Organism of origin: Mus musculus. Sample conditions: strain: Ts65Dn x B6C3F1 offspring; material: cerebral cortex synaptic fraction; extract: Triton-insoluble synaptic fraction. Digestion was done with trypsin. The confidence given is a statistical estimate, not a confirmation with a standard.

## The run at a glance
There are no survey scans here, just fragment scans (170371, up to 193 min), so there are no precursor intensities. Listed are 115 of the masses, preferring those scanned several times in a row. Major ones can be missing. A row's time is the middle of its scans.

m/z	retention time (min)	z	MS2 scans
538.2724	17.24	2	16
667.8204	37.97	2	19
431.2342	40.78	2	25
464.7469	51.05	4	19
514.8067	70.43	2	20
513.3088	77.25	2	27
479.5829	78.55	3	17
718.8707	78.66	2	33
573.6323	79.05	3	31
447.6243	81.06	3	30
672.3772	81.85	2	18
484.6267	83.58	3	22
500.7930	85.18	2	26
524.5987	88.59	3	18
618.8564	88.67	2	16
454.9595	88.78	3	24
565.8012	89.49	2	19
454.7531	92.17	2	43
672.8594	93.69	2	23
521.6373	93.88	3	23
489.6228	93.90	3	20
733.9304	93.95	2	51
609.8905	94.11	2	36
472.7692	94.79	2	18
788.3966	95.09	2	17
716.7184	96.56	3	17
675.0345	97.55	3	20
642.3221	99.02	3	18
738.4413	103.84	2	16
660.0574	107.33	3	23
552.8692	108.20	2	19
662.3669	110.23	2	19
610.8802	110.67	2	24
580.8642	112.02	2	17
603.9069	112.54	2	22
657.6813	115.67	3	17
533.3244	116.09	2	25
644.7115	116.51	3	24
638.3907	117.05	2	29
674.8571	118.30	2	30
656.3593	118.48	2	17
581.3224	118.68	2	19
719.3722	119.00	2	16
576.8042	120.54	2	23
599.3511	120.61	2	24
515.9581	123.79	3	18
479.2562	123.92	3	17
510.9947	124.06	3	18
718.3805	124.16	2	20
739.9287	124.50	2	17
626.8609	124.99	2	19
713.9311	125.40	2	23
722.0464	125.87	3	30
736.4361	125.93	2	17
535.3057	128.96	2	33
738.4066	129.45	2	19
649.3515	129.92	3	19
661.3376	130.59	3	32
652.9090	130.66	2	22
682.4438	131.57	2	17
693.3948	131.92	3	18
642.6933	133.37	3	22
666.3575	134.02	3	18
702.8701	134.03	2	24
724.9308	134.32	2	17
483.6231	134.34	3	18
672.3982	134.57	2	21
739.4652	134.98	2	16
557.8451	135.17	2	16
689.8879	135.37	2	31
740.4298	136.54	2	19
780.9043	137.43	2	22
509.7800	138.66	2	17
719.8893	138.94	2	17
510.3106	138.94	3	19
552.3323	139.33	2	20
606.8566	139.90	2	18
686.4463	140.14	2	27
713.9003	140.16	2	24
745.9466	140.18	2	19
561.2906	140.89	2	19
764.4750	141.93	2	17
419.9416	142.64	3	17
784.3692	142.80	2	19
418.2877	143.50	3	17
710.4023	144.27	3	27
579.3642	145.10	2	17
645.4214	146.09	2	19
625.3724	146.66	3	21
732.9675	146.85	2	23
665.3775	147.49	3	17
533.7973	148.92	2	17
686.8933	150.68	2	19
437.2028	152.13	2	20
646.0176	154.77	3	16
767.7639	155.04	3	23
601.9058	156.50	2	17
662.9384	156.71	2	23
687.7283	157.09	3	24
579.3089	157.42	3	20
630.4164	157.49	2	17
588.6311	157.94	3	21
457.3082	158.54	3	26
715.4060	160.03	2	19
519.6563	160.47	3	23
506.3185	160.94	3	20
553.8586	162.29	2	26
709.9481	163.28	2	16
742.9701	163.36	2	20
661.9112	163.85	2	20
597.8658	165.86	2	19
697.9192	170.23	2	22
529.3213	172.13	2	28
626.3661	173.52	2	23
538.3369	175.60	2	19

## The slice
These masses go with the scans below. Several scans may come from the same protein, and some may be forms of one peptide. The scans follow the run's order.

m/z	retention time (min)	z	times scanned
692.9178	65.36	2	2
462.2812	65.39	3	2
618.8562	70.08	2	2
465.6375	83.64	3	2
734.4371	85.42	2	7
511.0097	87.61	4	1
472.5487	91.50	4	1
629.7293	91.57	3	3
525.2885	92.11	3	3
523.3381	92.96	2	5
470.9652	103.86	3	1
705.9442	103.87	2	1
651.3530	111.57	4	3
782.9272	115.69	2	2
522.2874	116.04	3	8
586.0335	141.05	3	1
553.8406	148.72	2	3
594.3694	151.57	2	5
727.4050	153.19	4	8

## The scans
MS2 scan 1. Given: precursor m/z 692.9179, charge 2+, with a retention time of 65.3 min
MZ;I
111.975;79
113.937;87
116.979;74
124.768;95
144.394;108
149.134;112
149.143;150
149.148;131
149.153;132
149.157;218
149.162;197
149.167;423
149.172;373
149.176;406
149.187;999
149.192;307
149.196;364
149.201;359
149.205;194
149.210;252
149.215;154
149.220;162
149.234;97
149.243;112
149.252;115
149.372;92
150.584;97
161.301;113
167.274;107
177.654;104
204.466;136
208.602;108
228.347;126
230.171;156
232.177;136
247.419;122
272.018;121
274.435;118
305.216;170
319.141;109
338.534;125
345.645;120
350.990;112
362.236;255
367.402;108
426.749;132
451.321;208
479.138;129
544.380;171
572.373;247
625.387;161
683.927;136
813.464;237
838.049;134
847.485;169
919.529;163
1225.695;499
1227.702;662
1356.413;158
Potential peptides:
#1 [+304.2071]-GPITSSSK[+304.2071] (prob. 90%)
From: Sickle tail protein (Skt, A2AQ25)
Peak assignments: 451.321 is y1, 625.387 is y3, 813.464 is y5, 362.236 is b1, 572.373 is b3, 847.485 is b6, 544.380 is a3, 305.216 is intact tag

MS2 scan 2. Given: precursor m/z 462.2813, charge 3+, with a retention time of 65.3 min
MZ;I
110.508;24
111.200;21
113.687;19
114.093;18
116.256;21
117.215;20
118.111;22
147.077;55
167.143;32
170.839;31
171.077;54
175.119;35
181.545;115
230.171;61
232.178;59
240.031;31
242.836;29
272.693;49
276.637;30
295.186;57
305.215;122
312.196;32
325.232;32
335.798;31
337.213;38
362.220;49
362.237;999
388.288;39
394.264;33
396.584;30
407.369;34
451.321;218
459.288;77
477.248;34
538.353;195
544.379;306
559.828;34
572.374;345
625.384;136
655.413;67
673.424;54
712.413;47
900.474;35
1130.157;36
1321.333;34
The same neutral mass as scan 1, in a different charge state and at about the same time. The peaks in common include that scan's b1, b3, y1 and y3.
Potential peptides:
#1 [+304.2071]-GPITSSSK[+304.2071] (prob. 99%)
From: Sickle tail protein (Skt, A2AQ25)
Peak assignments: 451.321 is y1, 538.353 is y2, 625.384 is y3, 712.413 is y4, 362.237 is b1, 459.288 is b2, 572.374 is b3, 673.424 is b4, 655.413 is b4-H2O, 544.379 is a3, 305.215 is intact tag

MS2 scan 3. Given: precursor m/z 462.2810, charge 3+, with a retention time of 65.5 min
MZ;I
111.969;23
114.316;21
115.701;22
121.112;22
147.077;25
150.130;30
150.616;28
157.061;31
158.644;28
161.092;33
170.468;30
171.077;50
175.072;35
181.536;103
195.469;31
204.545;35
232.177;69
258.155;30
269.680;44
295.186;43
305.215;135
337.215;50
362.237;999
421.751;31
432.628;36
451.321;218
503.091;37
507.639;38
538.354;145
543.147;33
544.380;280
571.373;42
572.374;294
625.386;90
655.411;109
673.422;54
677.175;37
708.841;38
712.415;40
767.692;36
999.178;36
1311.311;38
The same neutral mass as scan 1, in a different charge state and at about the same time. The peaks in common include scan 1's b1, b3, y1 and y3.
Potential peptides:
#1 [+304.2071]-GPITSSSK[+304.2071] (prob. 99%)
From: Sickle tail protein (Skt, A2AQ25)
Peak assignments: 451.321 is y1, 538.354 is y2, 269.680 is y2²⁺, 625.386 is y3, 712.415 is y4, 362.237 is b1, 572.374 is b3, 673.422 is b4, 655.411 is b4-H2O, 544.380 is a3, 147.077 is int SS-CO, 157.061 is int SS-H2O, 175.072 is int SS, 305.215 is intact tag

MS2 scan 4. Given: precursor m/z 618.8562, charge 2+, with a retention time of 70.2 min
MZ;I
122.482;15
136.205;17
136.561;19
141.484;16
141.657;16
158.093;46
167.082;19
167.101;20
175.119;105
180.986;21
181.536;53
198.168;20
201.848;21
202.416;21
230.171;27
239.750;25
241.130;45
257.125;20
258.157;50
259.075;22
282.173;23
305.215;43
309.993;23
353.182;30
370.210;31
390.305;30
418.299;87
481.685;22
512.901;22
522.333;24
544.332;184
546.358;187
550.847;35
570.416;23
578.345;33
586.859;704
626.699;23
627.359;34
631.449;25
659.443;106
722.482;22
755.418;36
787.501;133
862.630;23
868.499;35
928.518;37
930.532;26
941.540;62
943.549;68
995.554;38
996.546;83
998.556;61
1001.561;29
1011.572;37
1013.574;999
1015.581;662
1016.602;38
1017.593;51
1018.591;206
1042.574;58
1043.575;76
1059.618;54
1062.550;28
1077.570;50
Potential peptides:
#1 [+304.2071]-LQLQQM[+15.9949]R (prob. 50%)
#2 other (prob. 50%)
From: Sickle tail protein (Skt, A2AQ25), if the peptide is right
Peak assignments: 175.119 is y1, 418.299 is b1, 546.358 is b2, 659.443 is b3, 787.501 is b4, 158.093 is y1-NH3, 258.157 is y2-CH4SO, 627.359 is y5-CH4SO, 755.418 is y6-CH4SO, 390.305 is a1, 631.449 is a3, 586.859 is prec-CH4SO²⁺, 305.215 is intact tag

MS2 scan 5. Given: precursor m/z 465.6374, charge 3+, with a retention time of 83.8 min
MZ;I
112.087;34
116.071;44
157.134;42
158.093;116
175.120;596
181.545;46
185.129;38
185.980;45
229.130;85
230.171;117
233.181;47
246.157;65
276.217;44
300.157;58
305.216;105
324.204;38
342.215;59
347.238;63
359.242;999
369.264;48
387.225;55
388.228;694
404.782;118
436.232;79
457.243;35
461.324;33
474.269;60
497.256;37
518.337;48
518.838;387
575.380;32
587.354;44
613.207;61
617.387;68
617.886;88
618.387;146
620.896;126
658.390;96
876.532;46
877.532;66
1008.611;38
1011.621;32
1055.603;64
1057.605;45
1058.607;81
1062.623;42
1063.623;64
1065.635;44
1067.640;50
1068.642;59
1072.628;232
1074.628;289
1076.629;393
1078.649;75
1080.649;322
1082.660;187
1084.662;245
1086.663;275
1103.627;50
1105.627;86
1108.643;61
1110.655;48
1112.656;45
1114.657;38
Potential peptides:
#1 [+304.2071]-K[+304.2071]ALDLAR (prob. 80%)
#2 [+304.2071]-K[+304.2071]ALDIAR (prob. 20%)
Leucine and isoleucine cannot be told apart here.
From: Methylglutaconyl-CoA hydratase, mitochondrial (Auh, Q9JLZ3) (or a close relative)
Peak assignments under the best match: 175.120 is y1, 246.157 is y2, 359.242 is y3, 474.269 is y4, 587.354 is y5, 658.390 is y6, 369.264 is b1²⁺, 404.782 is b2²⁺, 461.324 is b3²⁺, 518.838 is b4²⁺, 575.380 is b5²⁺, 158.093 is y1-NH3, 229.130 is y2-NH3, 342.215 is y3-NH3, 457.243 is y4-NH3, 300.157 is int ALD, 112.087 is immonium R-NH3, 305.216 is intact tag

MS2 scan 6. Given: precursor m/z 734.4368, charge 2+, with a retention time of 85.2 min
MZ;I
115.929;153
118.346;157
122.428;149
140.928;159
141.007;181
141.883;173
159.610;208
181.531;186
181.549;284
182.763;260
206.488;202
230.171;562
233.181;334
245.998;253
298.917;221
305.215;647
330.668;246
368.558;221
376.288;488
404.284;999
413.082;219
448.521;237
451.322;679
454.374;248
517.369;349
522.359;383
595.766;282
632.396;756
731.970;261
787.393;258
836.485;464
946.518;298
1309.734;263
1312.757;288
Potential peptides:
#1 [+304.2071]-VLDGQEAK[+304.2071] (prob. 99%)
From: Methylglutaconyl-CoA hydratase, mitochondrial (Auh, Q9JLZ3)
Peak assignments: 451.322 is y1, 522.359 is y2, 836.485 is y5, 404.284 is b1, 517.369 is b2, 632.396 is b3, 946.518 is b6, 376.288 is a1, 305.215 is intact tag

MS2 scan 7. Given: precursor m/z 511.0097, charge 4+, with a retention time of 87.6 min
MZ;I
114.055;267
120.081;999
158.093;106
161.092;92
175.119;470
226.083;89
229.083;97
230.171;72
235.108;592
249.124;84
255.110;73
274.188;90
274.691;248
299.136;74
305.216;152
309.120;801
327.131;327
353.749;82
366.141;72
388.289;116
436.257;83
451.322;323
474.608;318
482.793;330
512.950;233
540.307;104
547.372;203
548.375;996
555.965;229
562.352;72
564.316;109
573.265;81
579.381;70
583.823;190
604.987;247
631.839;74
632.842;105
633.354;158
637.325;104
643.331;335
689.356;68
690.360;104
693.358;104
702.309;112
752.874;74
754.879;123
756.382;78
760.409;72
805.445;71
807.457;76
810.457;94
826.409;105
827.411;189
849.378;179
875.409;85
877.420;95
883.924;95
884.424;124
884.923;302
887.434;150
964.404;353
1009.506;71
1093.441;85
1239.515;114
Potential peptides:
#1 [+42.0106]-ADFEDRVSDEEK[+304.2071]VR (prob. 99%)
From: F-actin-capping protein subunit alpha-1 (Capza1, P47753)
Peak assignments: 175.119 is y1, 274.188 is y2, 353.749 is y3²⁺, 482.793 is y5²⁺, 540.307 is y6²⁺, 583.823 is y7²⁺, 633.354 is y8²⁺, 474.608 is y9³⁺, 512.950 is y10³⁺, 555.965 is y11³⁺, 604.987 is y12³⁺, 643.331 is y13³⁺, 114.055 is b1, 229.083 is b2, 884.424 is b12²⁺, 158.093 is y1-NH3, 760.409 is y10-NH3²⁺, 120.081 is immonium F, 305.216 is intact tag

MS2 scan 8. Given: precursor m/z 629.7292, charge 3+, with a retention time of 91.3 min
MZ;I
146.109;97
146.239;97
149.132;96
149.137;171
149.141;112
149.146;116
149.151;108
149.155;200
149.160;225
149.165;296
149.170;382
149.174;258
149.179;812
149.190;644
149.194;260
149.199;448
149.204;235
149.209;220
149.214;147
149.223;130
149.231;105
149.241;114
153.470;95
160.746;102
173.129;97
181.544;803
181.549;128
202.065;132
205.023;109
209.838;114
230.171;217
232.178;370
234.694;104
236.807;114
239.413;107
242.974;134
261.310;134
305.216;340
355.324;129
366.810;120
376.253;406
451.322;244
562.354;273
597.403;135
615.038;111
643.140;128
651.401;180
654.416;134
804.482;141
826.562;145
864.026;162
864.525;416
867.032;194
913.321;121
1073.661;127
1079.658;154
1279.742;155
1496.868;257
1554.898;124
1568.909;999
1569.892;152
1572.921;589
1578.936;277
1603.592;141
Potential peptides:
#1 [+304.2071]-AVSIEK[+304.2071]AEK[+304.2071] (prob. 90%)
From: Sickle tail protein (Skt, A2AQ25)
Peak assignments: 451.322 is y1, 651.401 is y3, 376.253 is b1, 562.354 is b3, 804.482 is b5, 654.416 is b7²⁺, 305.216 is intact tag

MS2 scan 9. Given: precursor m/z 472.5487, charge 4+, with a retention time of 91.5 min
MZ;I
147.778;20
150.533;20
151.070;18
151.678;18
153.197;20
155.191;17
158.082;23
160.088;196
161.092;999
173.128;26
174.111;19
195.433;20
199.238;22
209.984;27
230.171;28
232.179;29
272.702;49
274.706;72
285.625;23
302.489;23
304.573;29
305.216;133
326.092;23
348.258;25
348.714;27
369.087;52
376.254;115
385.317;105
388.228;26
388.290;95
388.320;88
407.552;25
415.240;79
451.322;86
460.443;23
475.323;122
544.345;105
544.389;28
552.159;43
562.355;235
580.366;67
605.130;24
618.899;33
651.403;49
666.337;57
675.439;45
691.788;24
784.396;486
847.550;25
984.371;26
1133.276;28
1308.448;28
The same neutral mass as scan 8, at another charge and at about the same time. Shared peaks include scan 8's b1, b3, y1 and y3.
Potential peptides:
#1 [+304.2071]-AVSIEK[+304.2071]AEK[+304.2071] (prob. 99%)
From: Sickle tail protein (Skt, A2AQ25)
Peak assignments: 451.322 is y1, 580.366 is y2, 651.403 is y3, 376.254 is b1, 475.323 is b2, 562.355 is b3, 675.439 is b4, 618.899 is b6²⁺, 544.345 is b3-H2O, 348.258 is a1, 305.216 is intact tag

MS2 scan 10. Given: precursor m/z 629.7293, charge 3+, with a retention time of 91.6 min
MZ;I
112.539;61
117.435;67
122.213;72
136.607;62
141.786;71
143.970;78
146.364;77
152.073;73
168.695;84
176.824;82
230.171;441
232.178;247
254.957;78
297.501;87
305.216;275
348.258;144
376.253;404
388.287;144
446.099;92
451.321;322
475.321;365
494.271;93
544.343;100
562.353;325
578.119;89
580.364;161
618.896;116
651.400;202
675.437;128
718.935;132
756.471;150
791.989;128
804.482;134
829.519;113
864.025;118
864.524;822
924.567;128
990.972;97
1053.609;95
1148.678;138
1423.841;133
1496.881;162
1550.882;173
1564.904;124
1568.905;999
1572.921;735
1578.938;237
The same precursor as scan 8 and at about the same time. The peaks in common include that scan's b1, b3, b5, y1 and y3.
Potential peptides:
#1 [+304.2071]-AVSIEK[+304.2071]AEK[+304.2071] (prob. 99%)
From: Sickle tail protein (Skt, A2AQ25)
Peak assignments: 451.321 is y1, 580.364 is y2, 651.400 is y3, 756.471 is y8²⁺, 376.253 is b1, 475.321 is b2, 562.353 is b3, 675.437 is b4, 804.482 is b5, 618.896 is b6²⁺, 718.935 is b8²⁺, 544.343 is b3-H2O, 348.258 is a1, 305.216 is intact tag

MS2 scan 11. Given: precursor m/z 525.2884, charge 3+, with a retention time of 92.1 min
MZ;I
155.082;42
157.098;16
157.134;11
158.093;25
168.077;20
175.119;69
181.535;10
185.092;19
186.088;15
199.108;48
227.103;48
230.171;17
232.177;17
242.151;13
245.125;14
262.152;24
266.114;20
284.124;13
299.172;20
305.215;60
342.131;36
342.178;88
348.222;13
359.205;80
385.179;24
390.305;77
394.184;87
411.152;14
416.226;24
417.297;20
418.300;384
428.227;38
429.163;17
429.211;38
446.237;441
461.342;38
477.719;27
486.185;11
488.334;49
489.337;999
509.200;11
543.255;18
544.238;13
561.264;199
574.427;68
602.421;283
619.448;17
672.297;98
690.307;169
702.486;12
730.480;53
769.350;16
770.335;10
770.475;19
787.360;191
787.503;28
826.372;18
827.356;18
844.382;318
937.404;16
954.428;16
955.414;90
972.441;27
Potential peptides:
#1 [+304.2071]-LAIQGPEDSPSR (prob. 99%)
From: Myeloid leukemia factor 2 (Mlf2, Q99KX1)
Peak assignments: 175.119 is y1, 262.152 is y2, 359.205 is y3, 446.237 is y4, 561.264 is y5, 690.307 is y6, 787.360 is y7, 394.184 is y7²⁺, 844.382 is y8, 972.441 is y9, 418.300 is b1, 489.337 is b2, 602.421 is b3, 730.480 is b4, 787.503 is b5, 158.093 is y1-NH3, 245.125 is y2-NH3, 342.178 is y3-NH3, 428.227 is y4-H2O, 429.211 is y4-NH3, 544.238 is y5-NH3, 672.297 is y6-H2O, 769.350 is y7-H2O, 770.335 is y7-NH3, 385.179 is y7-H2O²⁺, 826.372 is y8-H2O, 827.356 is y8-NH3, 954.428 is y9-H2O, 955.414 is y9-NH3, 477.719 is y9-H2O²⁺, 770.475 is b5-NH3, 390.305 is a1, 461.342 is a2, 574.427 is a3, 702.486 is a4, 155.082 is int GP, 157.098 is int SP-CO, 185.092 is int SP, 186.088 is int QG, 199.108 is int PE-CO, 227.103 is int PE, 242.151 is int IQ, 266.114 is int GPE-H2O, 284.124 is int GPE, 299.172 is int IQG, 342.131 is int PED, 429.163 is int PEDS, 305.215 is intact tag

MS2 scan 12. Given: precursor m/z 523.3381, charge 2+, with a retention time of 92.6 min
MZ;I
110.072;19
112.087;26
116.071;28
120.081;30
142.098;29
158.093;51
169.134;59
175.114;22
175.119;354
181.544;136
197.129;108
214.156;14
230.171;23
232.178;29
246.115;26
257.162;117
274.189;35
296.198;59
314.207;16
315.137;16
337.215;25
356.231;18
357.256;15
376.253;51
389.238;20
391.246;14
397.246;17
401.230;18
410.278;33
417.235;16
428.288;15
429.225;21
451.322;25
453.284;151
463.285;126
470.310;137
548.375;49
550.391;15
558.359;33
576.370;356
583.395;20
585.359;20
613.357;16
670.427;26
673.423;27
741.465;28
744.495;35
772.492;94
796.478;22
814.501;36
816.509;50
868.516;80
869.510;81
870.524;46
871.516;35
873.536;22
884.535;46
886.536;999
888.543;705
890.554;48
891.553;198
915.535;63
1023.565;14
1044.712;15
Potential peptides:
#1 [+304.2071]-ASLPVVR (prob. 99%)
From: Sickle tail protein (Skt, A2AQ25)
Peak assignments: 175.119 is y1, 274.189 is y2, 470.310 is y4, 583.395 is y5, 670.427 is y6, 376.253 is b1, 463.285 is b2, 576.370 is b3, 673.423 is b4, 772.492 is b5, 158.093 is y1-NH3, 257.162 is y2-NH3, 356.231 is y3-NH3, 453.284 is y4-NH3, 558.359 is b3-H2O, 548.375 is a3, 744.495 is a5, 296.198 is int PVV, 397.246 is int SLPV, 112.087 is immonium R-NH3

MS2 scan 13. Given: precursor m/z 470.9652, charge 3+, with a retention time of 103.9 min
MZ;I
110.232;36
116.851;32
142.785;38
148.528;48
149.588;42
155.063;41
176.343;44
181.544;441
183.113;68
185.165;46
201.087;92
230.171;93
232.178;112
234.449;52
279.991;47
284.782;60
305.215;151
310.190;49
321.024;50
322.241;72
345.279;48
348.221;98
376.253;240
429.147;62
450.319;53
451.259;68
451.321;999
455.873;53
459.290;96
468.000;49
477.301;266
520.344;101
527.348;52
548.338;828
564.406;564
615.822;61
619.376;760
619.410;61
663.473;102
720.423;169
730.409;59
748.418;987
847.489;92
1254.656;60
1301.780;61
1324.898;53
Potential peptides:
#1 [+304.2071]-ATAAEVLK[+304.2071] (prob. 99%)
From: Sickle tail protein (Skt, A2AQ25)
Peak assignments: 451.321 is y1, 564.406 is y2, 663.473 is y3, 376.253 is b1, 477.301 is b2, 548.338 is b3, 619.376 is b4, 748.418 is b5, 847.489 is b6, 459.290 is b2-H2O, 730.409 is b5-H2O, 520.344 is a3, 720.423 is a5, 201.087 is int AE, 305.215 is intact tag

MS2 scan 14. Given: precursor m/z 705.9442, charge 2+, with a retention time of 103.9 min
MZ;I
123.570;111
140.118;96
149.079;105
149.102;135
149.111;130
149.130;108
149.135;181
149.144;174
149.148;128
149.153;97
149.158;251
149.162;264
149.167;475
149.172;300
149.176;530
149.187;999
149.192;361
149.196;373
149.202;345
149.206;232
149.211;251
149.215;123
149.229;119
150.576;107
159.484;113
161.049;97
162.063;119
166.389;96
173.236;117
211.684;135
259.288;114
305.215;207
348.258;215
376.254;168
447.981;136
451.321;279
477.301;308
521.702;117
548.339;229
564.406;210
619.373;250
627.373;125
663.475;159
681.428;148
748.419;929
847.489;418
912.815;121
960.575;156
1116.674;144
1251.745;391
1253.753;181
The same neutral mass as scan 13, in a different charge state and at about the same time. The peaks in common include scan 13's b2, b3, b4, b5, b6, y1, y2 and y3.
Potential peptides:
#1 [+304.2071]-ATAAEVLK[+304.2071] (prob. 99%)
From: Sickle tail protein (Skt, A2AQ25)
Peak assignments: 451.321 is y1, 564.406 is y2, 663.475 is y3, 376.254 is b1, 477.301 is b2, 548.339 is b3, 619.373 is b4, 748.419 is b5, 847.489 is b6, 960.575 is b7, 348.258 is a1, 305.215 is intact tag

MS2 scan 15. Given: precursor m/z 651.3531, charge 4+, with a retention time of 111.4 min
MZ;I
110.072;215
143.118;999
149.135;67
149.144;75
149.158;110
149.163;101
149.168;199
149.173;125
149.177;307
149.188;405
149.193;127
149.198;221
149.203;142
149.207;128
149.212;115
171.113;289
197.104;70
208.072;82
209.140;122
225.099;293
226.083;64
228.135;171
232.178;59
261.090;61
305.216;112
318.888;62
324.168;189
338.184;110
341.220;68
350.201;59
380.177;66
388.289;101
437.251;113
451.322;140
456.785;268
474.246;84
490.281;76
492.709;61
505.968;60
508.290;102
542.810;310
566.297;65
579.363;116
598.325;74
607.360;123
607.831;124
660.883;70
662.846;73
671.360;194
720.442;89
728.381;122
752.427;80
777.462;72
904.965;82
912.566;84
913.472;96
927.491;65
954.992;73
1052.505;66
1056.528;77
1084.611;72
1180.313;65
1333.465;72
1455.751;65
Potential peptides:
#1 AVGLISHVLEQNQEGDAAYRK[+304.2071] (prob. 90%)
From: Methylglutaconyl-CoA hydratase, mitochondrial (Auh, Q9JLZ3)
Peak assignments: 451.322 is y1, 912.566 is y5, 456.785 is y5²⁺, 1084.611 is y7, 542.810 is y7²⁺, 671.360 is y9²⁺, 1455.751 is y10, 728.381 is y10²⁺, 913.472 is y13²⁺, 171.113 is b2, 228.135 is b3, 341.220 is b4, 777.462 is b8, 598.325 is y8-H2O²⁺, 662.846 is y9-NH3²⁺, 904.965 is y13-NH3²⁺, 143.118 is a2, 324.168 is int SHV, 338.184 is int ISH, 437.251 is int ISHV, 110.072 is immonium H, 305.216 is intact tag

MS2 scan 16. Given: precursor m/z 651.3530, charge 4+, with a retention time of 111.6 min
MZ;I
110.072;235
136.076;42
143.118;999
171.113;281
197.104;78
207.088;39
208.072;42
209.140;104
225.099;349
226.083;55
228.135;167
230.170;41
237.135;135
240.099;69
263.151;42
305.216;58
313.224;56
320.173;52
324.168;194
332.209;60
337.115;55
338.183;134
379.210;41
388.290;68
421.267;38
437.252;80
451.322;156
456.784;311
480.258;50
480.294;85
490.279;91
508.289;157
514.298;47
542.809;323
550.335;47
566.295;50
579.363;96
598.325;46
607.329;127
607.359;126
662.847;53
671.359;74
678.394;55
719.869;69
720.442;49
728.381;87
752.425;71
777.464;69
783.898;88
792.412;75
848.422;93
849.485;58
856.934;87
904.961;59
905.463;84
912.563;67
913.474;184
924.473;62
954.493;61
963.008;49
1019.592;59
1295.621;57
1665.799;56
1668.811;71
The same precursor as scan 15 and at about the same time. Shared peaks include that scan's b8, y1, y5, y5²⁺, y7²⁺, y9²⁺, y10²⁺ and y13²⁺.
Potential peptides:
#1 AVGLISHVLEQNQEGDAAYRK[+304.2071] (prob. 99%)
From: Methylglutaconyl-CoA hydratase, mitochondrial (Auh, Q9JLZ3)
Peak assignments: 451.322 is y1, 421.267 is y4²⁺, 912.563 is y5, 456.784 is y5²⁺, 514.298 is y6²⁺, 542.809 is y7²⁺, 607.329 is y8²⁺, 671.359 is y9²⁺, 728.381 is y10²⁺, 792.412 is y11²⁺, 856.934 is y12²⁺, 913.474 is y13²⁺, 963.008 is y14²⁺, 171.113 is b2, 228.135 is b3, 678.394 is b7, 777.464 is b8, 1019.592 is b10, 598.325 is y8-H2O²⁺, 662.847 is y9-NH3²⁺, 719.869 is y10-NH3²⁺, 783.898 is y11-NH3²⁺, 848.422 is y12-NH3²⁺, 904.961 is y13-NH3²⁺, 954.493 is y14-NH3²⁺, 143.118 is a2, 197.104 is int SH-CO, 207.088 is int SH-H2O, 209.140 is int HV-CO, 225.099 is int SH, 237.135 is int HV, 320.173 is int YR, 324.168 is int SHV, 338.183 is int ISH, 437.252 is int ISHV, 110.072 is immonium H, 136.076 is immonium Y, 305.216 is intact tag, 905.463 is y13-NH3²⁺ isotope

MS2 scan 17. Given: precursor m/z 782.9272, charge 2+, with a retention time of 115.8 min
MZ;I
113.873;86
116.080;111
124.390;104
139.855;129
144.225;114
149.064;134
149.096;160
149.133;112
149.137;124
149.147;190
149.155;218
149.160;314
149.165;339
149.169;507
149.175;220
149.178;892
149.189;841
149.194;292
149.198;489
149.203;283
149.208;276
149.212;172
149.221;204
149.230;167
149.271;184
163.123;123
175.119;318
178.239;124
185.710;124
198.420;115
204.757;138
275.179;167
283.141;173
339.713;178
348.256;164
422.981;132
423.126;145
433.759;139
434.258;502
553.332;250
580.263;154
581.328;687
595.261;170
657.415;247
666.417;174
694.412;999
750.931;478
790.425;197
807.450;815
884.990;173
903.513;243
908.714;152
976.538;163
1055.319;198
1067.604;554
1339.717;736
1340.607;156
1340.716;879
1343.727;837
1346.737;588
Potential peptides:
#1 [+304.2071]-EFLPQGPVAM[+15.9949]R (prob. 99%)
From: Methylglutaconyl-CoA hydratase, mitochondrial (Auh, Q9JLZ3)
Peak assignments: 175.119 is y1, 434.258 is b1, 581.328 is b2, 694.412 is b3, 976.538 is b6, 807.450 is y8-CH4SO, 1067.604 is y10-CH4SO, 553.332 is a2, 666.417 is a3, 750.931 is prec-CH4SO²⁺

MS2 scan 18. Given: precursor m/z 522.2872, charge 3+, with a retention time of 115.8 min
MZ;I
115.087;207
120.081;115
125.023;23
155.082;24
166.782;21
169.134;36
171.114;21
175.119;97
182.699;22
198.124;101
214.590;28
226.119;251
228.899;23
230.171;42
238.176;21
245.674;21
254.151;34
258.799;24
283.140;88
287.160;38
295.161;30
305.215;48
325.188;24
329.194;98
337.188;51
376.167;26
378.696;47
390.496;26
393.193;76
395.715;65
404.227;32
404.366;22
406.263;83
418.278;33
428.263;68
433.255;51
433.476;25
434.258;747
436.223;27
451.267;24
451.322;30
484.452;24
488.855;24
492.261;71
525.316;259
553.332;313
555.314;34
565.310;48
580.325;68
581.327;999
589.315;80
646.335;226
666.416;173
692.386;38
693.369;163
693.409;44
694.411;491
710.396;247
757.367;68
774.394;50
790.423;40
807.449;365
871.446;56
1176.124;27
Same neutral mass as scan 17, in a different charge state and at about the same time. Shared peaks include scan 17's b1, b2, b3 and y1.
Potential peptides:
#1 [+304.2071]-EFLPQGPVAM[+15.9949]R (prob. 99%)
From: Methylglutaconyl-CoA hydratase, mitochondrial (Auh, Q9JLZ3)
Peak assignments: 175.119 is y1, 393.193 is y3, 492.261 is y4, 589.315 is y5, 295.161 is y5²⁺, 646.335 is y6, 774.394 is y7, 871.446 is y8, 436.223 is y8²⁺, 434.258 is b1, 581.327 is b2, 694.411 is b3, 329.194 is y3-CH4SO, 376.167 is y3-NH3, 428.263 is y4-CH4SO, 525.316 is y5-CH4SO, 710.396 is y7-CH4SO, 757.367 is y7-NH3, 807.449 is y8-CH4SO, 404.227 is y8-CH4SO²⁺, 406.263 is a1, 553.332 is a2, 666.416 is a3, 155.082 is int GP, 171.114 is int VA, 198.124 is int PQ-CO, 226.119 is int PQ, 254.151 is int GPV, 283.140 is int PQG, 325.188 is int GPVA, 120.081 is immonium F, 305.215 is intact tag

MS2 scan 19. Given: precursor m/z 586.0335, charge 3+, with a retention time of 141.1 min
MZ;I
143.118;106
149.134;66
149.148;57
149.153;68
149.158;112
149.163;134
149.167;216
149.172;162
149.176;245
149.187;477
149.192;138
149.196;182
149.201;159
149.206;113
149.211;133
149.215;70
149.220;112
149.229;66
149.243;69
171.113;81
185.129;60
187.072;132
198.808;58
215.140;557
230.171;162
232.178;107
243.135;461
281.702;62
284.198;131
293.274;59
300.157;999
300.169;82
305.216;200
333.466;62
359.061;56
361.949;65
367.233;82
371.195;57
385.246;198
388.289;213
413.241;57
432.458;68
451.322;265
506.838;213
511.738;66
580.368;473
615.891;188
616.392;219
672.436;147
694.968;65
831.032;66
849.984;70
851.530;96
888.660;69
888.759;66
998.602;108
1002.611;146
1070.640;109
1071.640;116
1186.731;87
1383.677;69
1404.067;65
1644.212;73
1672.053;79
Potential peptides:
#1 LEGLLAFK[+304.2071]EK[+304.2071] (prob. 99%)
From: Methylglutaconyl-CoA hydratase, mitochondrial (Auh, Q9JLZ3)
Peak assignments: 451.322 is y1, 580.368 is y2, 506.838 is y3²⁺, 615.891 is y5²⁺, 672.436 is y6²⁺, 243.135 is b2, 300.157 is b3, 413.241 is b4, 215.140 is a2, 385.246 is a4, 284.198 is int GLL, 305.216 is intact tag, 616.392 is y5²⁺ isotope

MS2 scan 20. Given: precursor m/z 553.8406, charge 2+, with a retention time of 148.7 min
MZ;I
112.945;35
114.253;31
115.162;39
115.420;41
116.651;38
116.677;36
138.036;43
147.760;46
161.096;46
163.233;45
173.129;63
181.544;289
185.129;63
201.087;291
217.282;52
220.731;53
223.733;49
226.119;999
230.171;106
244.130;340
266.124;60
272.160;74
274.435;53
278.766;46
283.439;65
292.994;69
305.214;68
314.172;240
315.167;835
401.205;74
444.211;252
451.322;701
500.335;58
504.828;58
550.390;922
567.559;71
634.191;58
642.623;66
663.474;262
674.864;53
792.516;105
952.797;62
Compared with scan 13, the neutral mass is about 304.21 Da lighter. Recurring here: that scan's y1 and y3. Moved by the same mass: that scan's b3 to 244.130, b4 to 315.167, b5 to 444.211.
Potential peptides:
#1 ATAAEVLK[+304.2071] (prob. 80%)
#2 ATAAELVK[+304.2071] (prob. 10%)
These differ by one swap of neighbours.
From: Sickle tail protein (Skt, A2AQ25), if the peptide is right
Peak assignments under the best match: 451.322 is y1, 663.474 is y3, 792.516 is y4, 244.130 is b3, 315.167 is b4, 444.211 is b5, 226.119 is b3-H2O, 201.087 is int AE, 305.214 is intact tag

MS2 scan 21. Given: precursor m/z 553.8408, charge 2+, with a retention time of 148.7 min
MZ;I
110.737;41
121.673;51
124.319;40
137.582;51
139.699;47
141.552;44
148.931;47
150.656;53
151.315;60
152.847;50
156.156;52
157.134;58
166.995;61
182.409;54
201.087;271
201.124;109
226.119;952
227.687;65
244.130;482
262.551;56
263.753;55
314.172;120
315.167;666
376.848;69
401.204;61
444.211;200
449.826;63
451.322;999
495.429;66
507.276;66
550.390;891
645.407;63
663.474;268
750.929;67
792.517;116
Relative to scan 13, this peptide measures about 304.21 Da lighter. Shared peaks include scan 13's y1 and y3. Moved by the same mass: scan 13's b3 to 244.130, b4 to 315.167, b5 to 444.211.
Potential peptides:
#1 ATAAEVLK[+304.2071] (prob. 85%)
#2 ATAAELVK[+304.2071] (prob. 5%)
These differ by one swap of neighbours.
From: Sickle tail protein (Skt, A2AQ25)
Peak assignments under the best match: 451.322 is y1, 663.474 is y3, 792.517 is y4, 244.130 is b3, 315.167 is b4, 444.211 is b5, 226.119 is b3-H2O, 201.087 is int AE

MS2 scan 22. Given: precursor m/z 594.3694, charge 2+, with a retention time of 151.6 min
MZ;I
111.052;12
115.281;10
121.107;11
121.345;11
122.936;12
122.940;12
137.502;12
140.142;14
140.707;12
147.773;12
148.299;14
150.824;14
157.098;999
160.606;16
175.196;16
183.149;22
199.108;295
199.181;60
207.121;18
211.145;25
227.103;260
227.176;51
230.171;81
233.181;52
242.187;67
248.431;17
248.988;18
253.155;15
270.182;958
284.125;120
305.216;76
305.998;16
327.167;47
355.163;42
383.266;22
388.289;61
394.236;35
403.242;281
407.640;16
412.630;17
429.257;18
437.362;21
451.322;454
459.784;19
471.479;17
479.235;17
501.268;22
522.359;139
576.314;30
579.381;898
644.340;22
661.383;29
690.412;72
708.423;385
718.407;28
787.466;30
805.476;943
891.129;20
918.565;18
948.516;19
Potential peptides: unidentified

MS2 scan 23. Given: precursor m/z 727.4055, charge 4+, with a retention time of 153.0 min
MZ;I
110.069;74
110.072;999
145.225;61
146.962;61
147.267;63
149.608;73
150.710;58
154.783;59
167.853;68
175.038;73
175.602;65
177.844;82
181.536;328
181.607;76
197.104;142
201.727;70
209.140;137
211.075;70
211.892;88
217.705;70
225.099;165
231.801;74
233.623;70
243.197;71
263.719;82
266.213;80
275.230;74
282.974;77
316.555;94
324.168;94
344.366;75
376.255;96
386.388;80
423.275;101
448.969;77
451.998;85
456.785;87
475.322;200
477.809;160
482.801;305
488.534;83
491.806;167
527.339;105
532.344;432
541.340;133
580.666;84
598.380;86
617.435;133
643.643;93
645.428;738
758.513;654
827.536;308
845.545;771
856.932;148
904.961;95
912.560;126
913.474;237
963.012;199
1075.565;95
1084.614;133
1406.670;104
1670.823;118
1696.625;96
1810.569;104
Compared with scan 15, the neutral mass is about 304.21 Da heavier. The peaks in common include that scan's y5, y5²⁺, y7 and y13²⁺. Moved by the same mass: scan 15's b2 to 475.322, b3 to 532.344, b4 to 645.428.
Potential peptides:
#1 [+304.2071]-AVGLISHVLEQNQEGDAAYRK[+304.2071] (prob. 99%)
From: Methylglutaconyl-CoA hydratase, mitochondrial (Auh, Q9JLZ3)
Peak assignments: 912.560 is y5, 456.785 is y5²⁺, 1084.614 is y7, 856.932 is y12²⁺, 913.474 is y13²⁺, 963.012 is y14²⁺, 376.255 is b1, 475.322 is b2, 532.344 is b3, 645.428 is b4, 758.513 is b5, 845.545 is b6, 491.806 is b7²⁺, 541.340 is b8²⁺, 904.961 is y13-NH3²⁺, 827.536 is b6-H2O, 482.801 is b7-H2O²⁺, 617.435 is a4, 197.104 is int SH-CO, 225.099 is int SH, 324.168 is int SHV, 110.072 is immonium H

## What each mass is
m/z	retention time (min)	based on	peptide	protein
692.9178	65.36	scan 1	[+304.2071]-GPITSSSK[+304.2071]	Skt
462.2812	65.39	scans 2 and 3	[+304.2071]-GPITSSSK[+304.2071]	Skt
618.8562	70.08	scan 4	[+304.2071]-LQLQQM[+15.9949]R (uncertain)	Skt, if the peptide is right
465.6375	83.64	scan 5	[+304.2071]-K[+304.2071]ALDLAR (I or L uncertain)	Auh (or a close relative)
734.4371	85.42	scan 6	[+304.2071]-VLDGQEAK[+304.2071]	Auh
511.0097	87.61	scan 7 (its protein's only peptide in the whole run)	[+42.0106]-ADFEDRVSDEEK[+304.2071]VR	Capza1 (rests on one peptide)
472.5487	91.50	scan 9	[+304.2071]-AVSIEK[+304.2071]AEK[+304.2071]	Skt
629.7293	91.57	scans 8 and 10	[+304.2071]-AVSIEK[+304.2071]AEK[+304.2071]	Skt
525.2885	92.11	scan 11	[+304.2071]-LAIQGPEDSPSR	Mlf2
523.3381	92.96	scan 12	[+304.2071]-ASLPVVR	Skt
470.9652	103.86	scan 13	[+304.2071]-ATAAEVLK[+304.2071]	Skt
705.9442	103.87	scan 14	[+304.2071]-ATAAEVLK[+304.2071]	Skt
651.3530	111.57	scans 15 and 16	AVGLISHVLEQNQEGDAAYRK[+304.2071]	Auh
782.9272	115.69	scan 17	[+304.2071]-EFLPQGPVAM[+15.9949]R	Auh
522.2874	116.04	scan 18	[+304.2071]-EFLPQGPVAM[+15.9949]R	Auh
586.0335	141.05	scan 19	LEGLLAFK[+304.2071]EK[+304.2071]	Auh
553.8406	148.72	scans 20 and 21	ATAAEVLK[+304.2071]	Skt
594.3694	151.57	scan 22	no label	-
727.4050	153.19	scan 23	[+304.2071]-AVGLISHVLEQNQEGDAAYRK[+304.2071]	Auh

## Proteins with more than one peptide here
- Scans 1, 2, 3, 8, 9, 10, 12, 13, 14 and 21: 4 peptides of Sickle tail protein (Skt, A2AQ25). These scans cover residues 168-174, 584-591, 843-850 and 967-975 of its 1946 residues. Scans 4 and 20 may belong here too.
- Scans 5, 6, 15, 16, 17, 18, 19 and 23: 5 peptides of Methylglutaconyl-CoA hydratase, mitochondrial (Auh, Q9JLZ3). These scans cover residues 217-262 and 297-306 of its 314 residues. 1 of the peptides could also come from a close relative.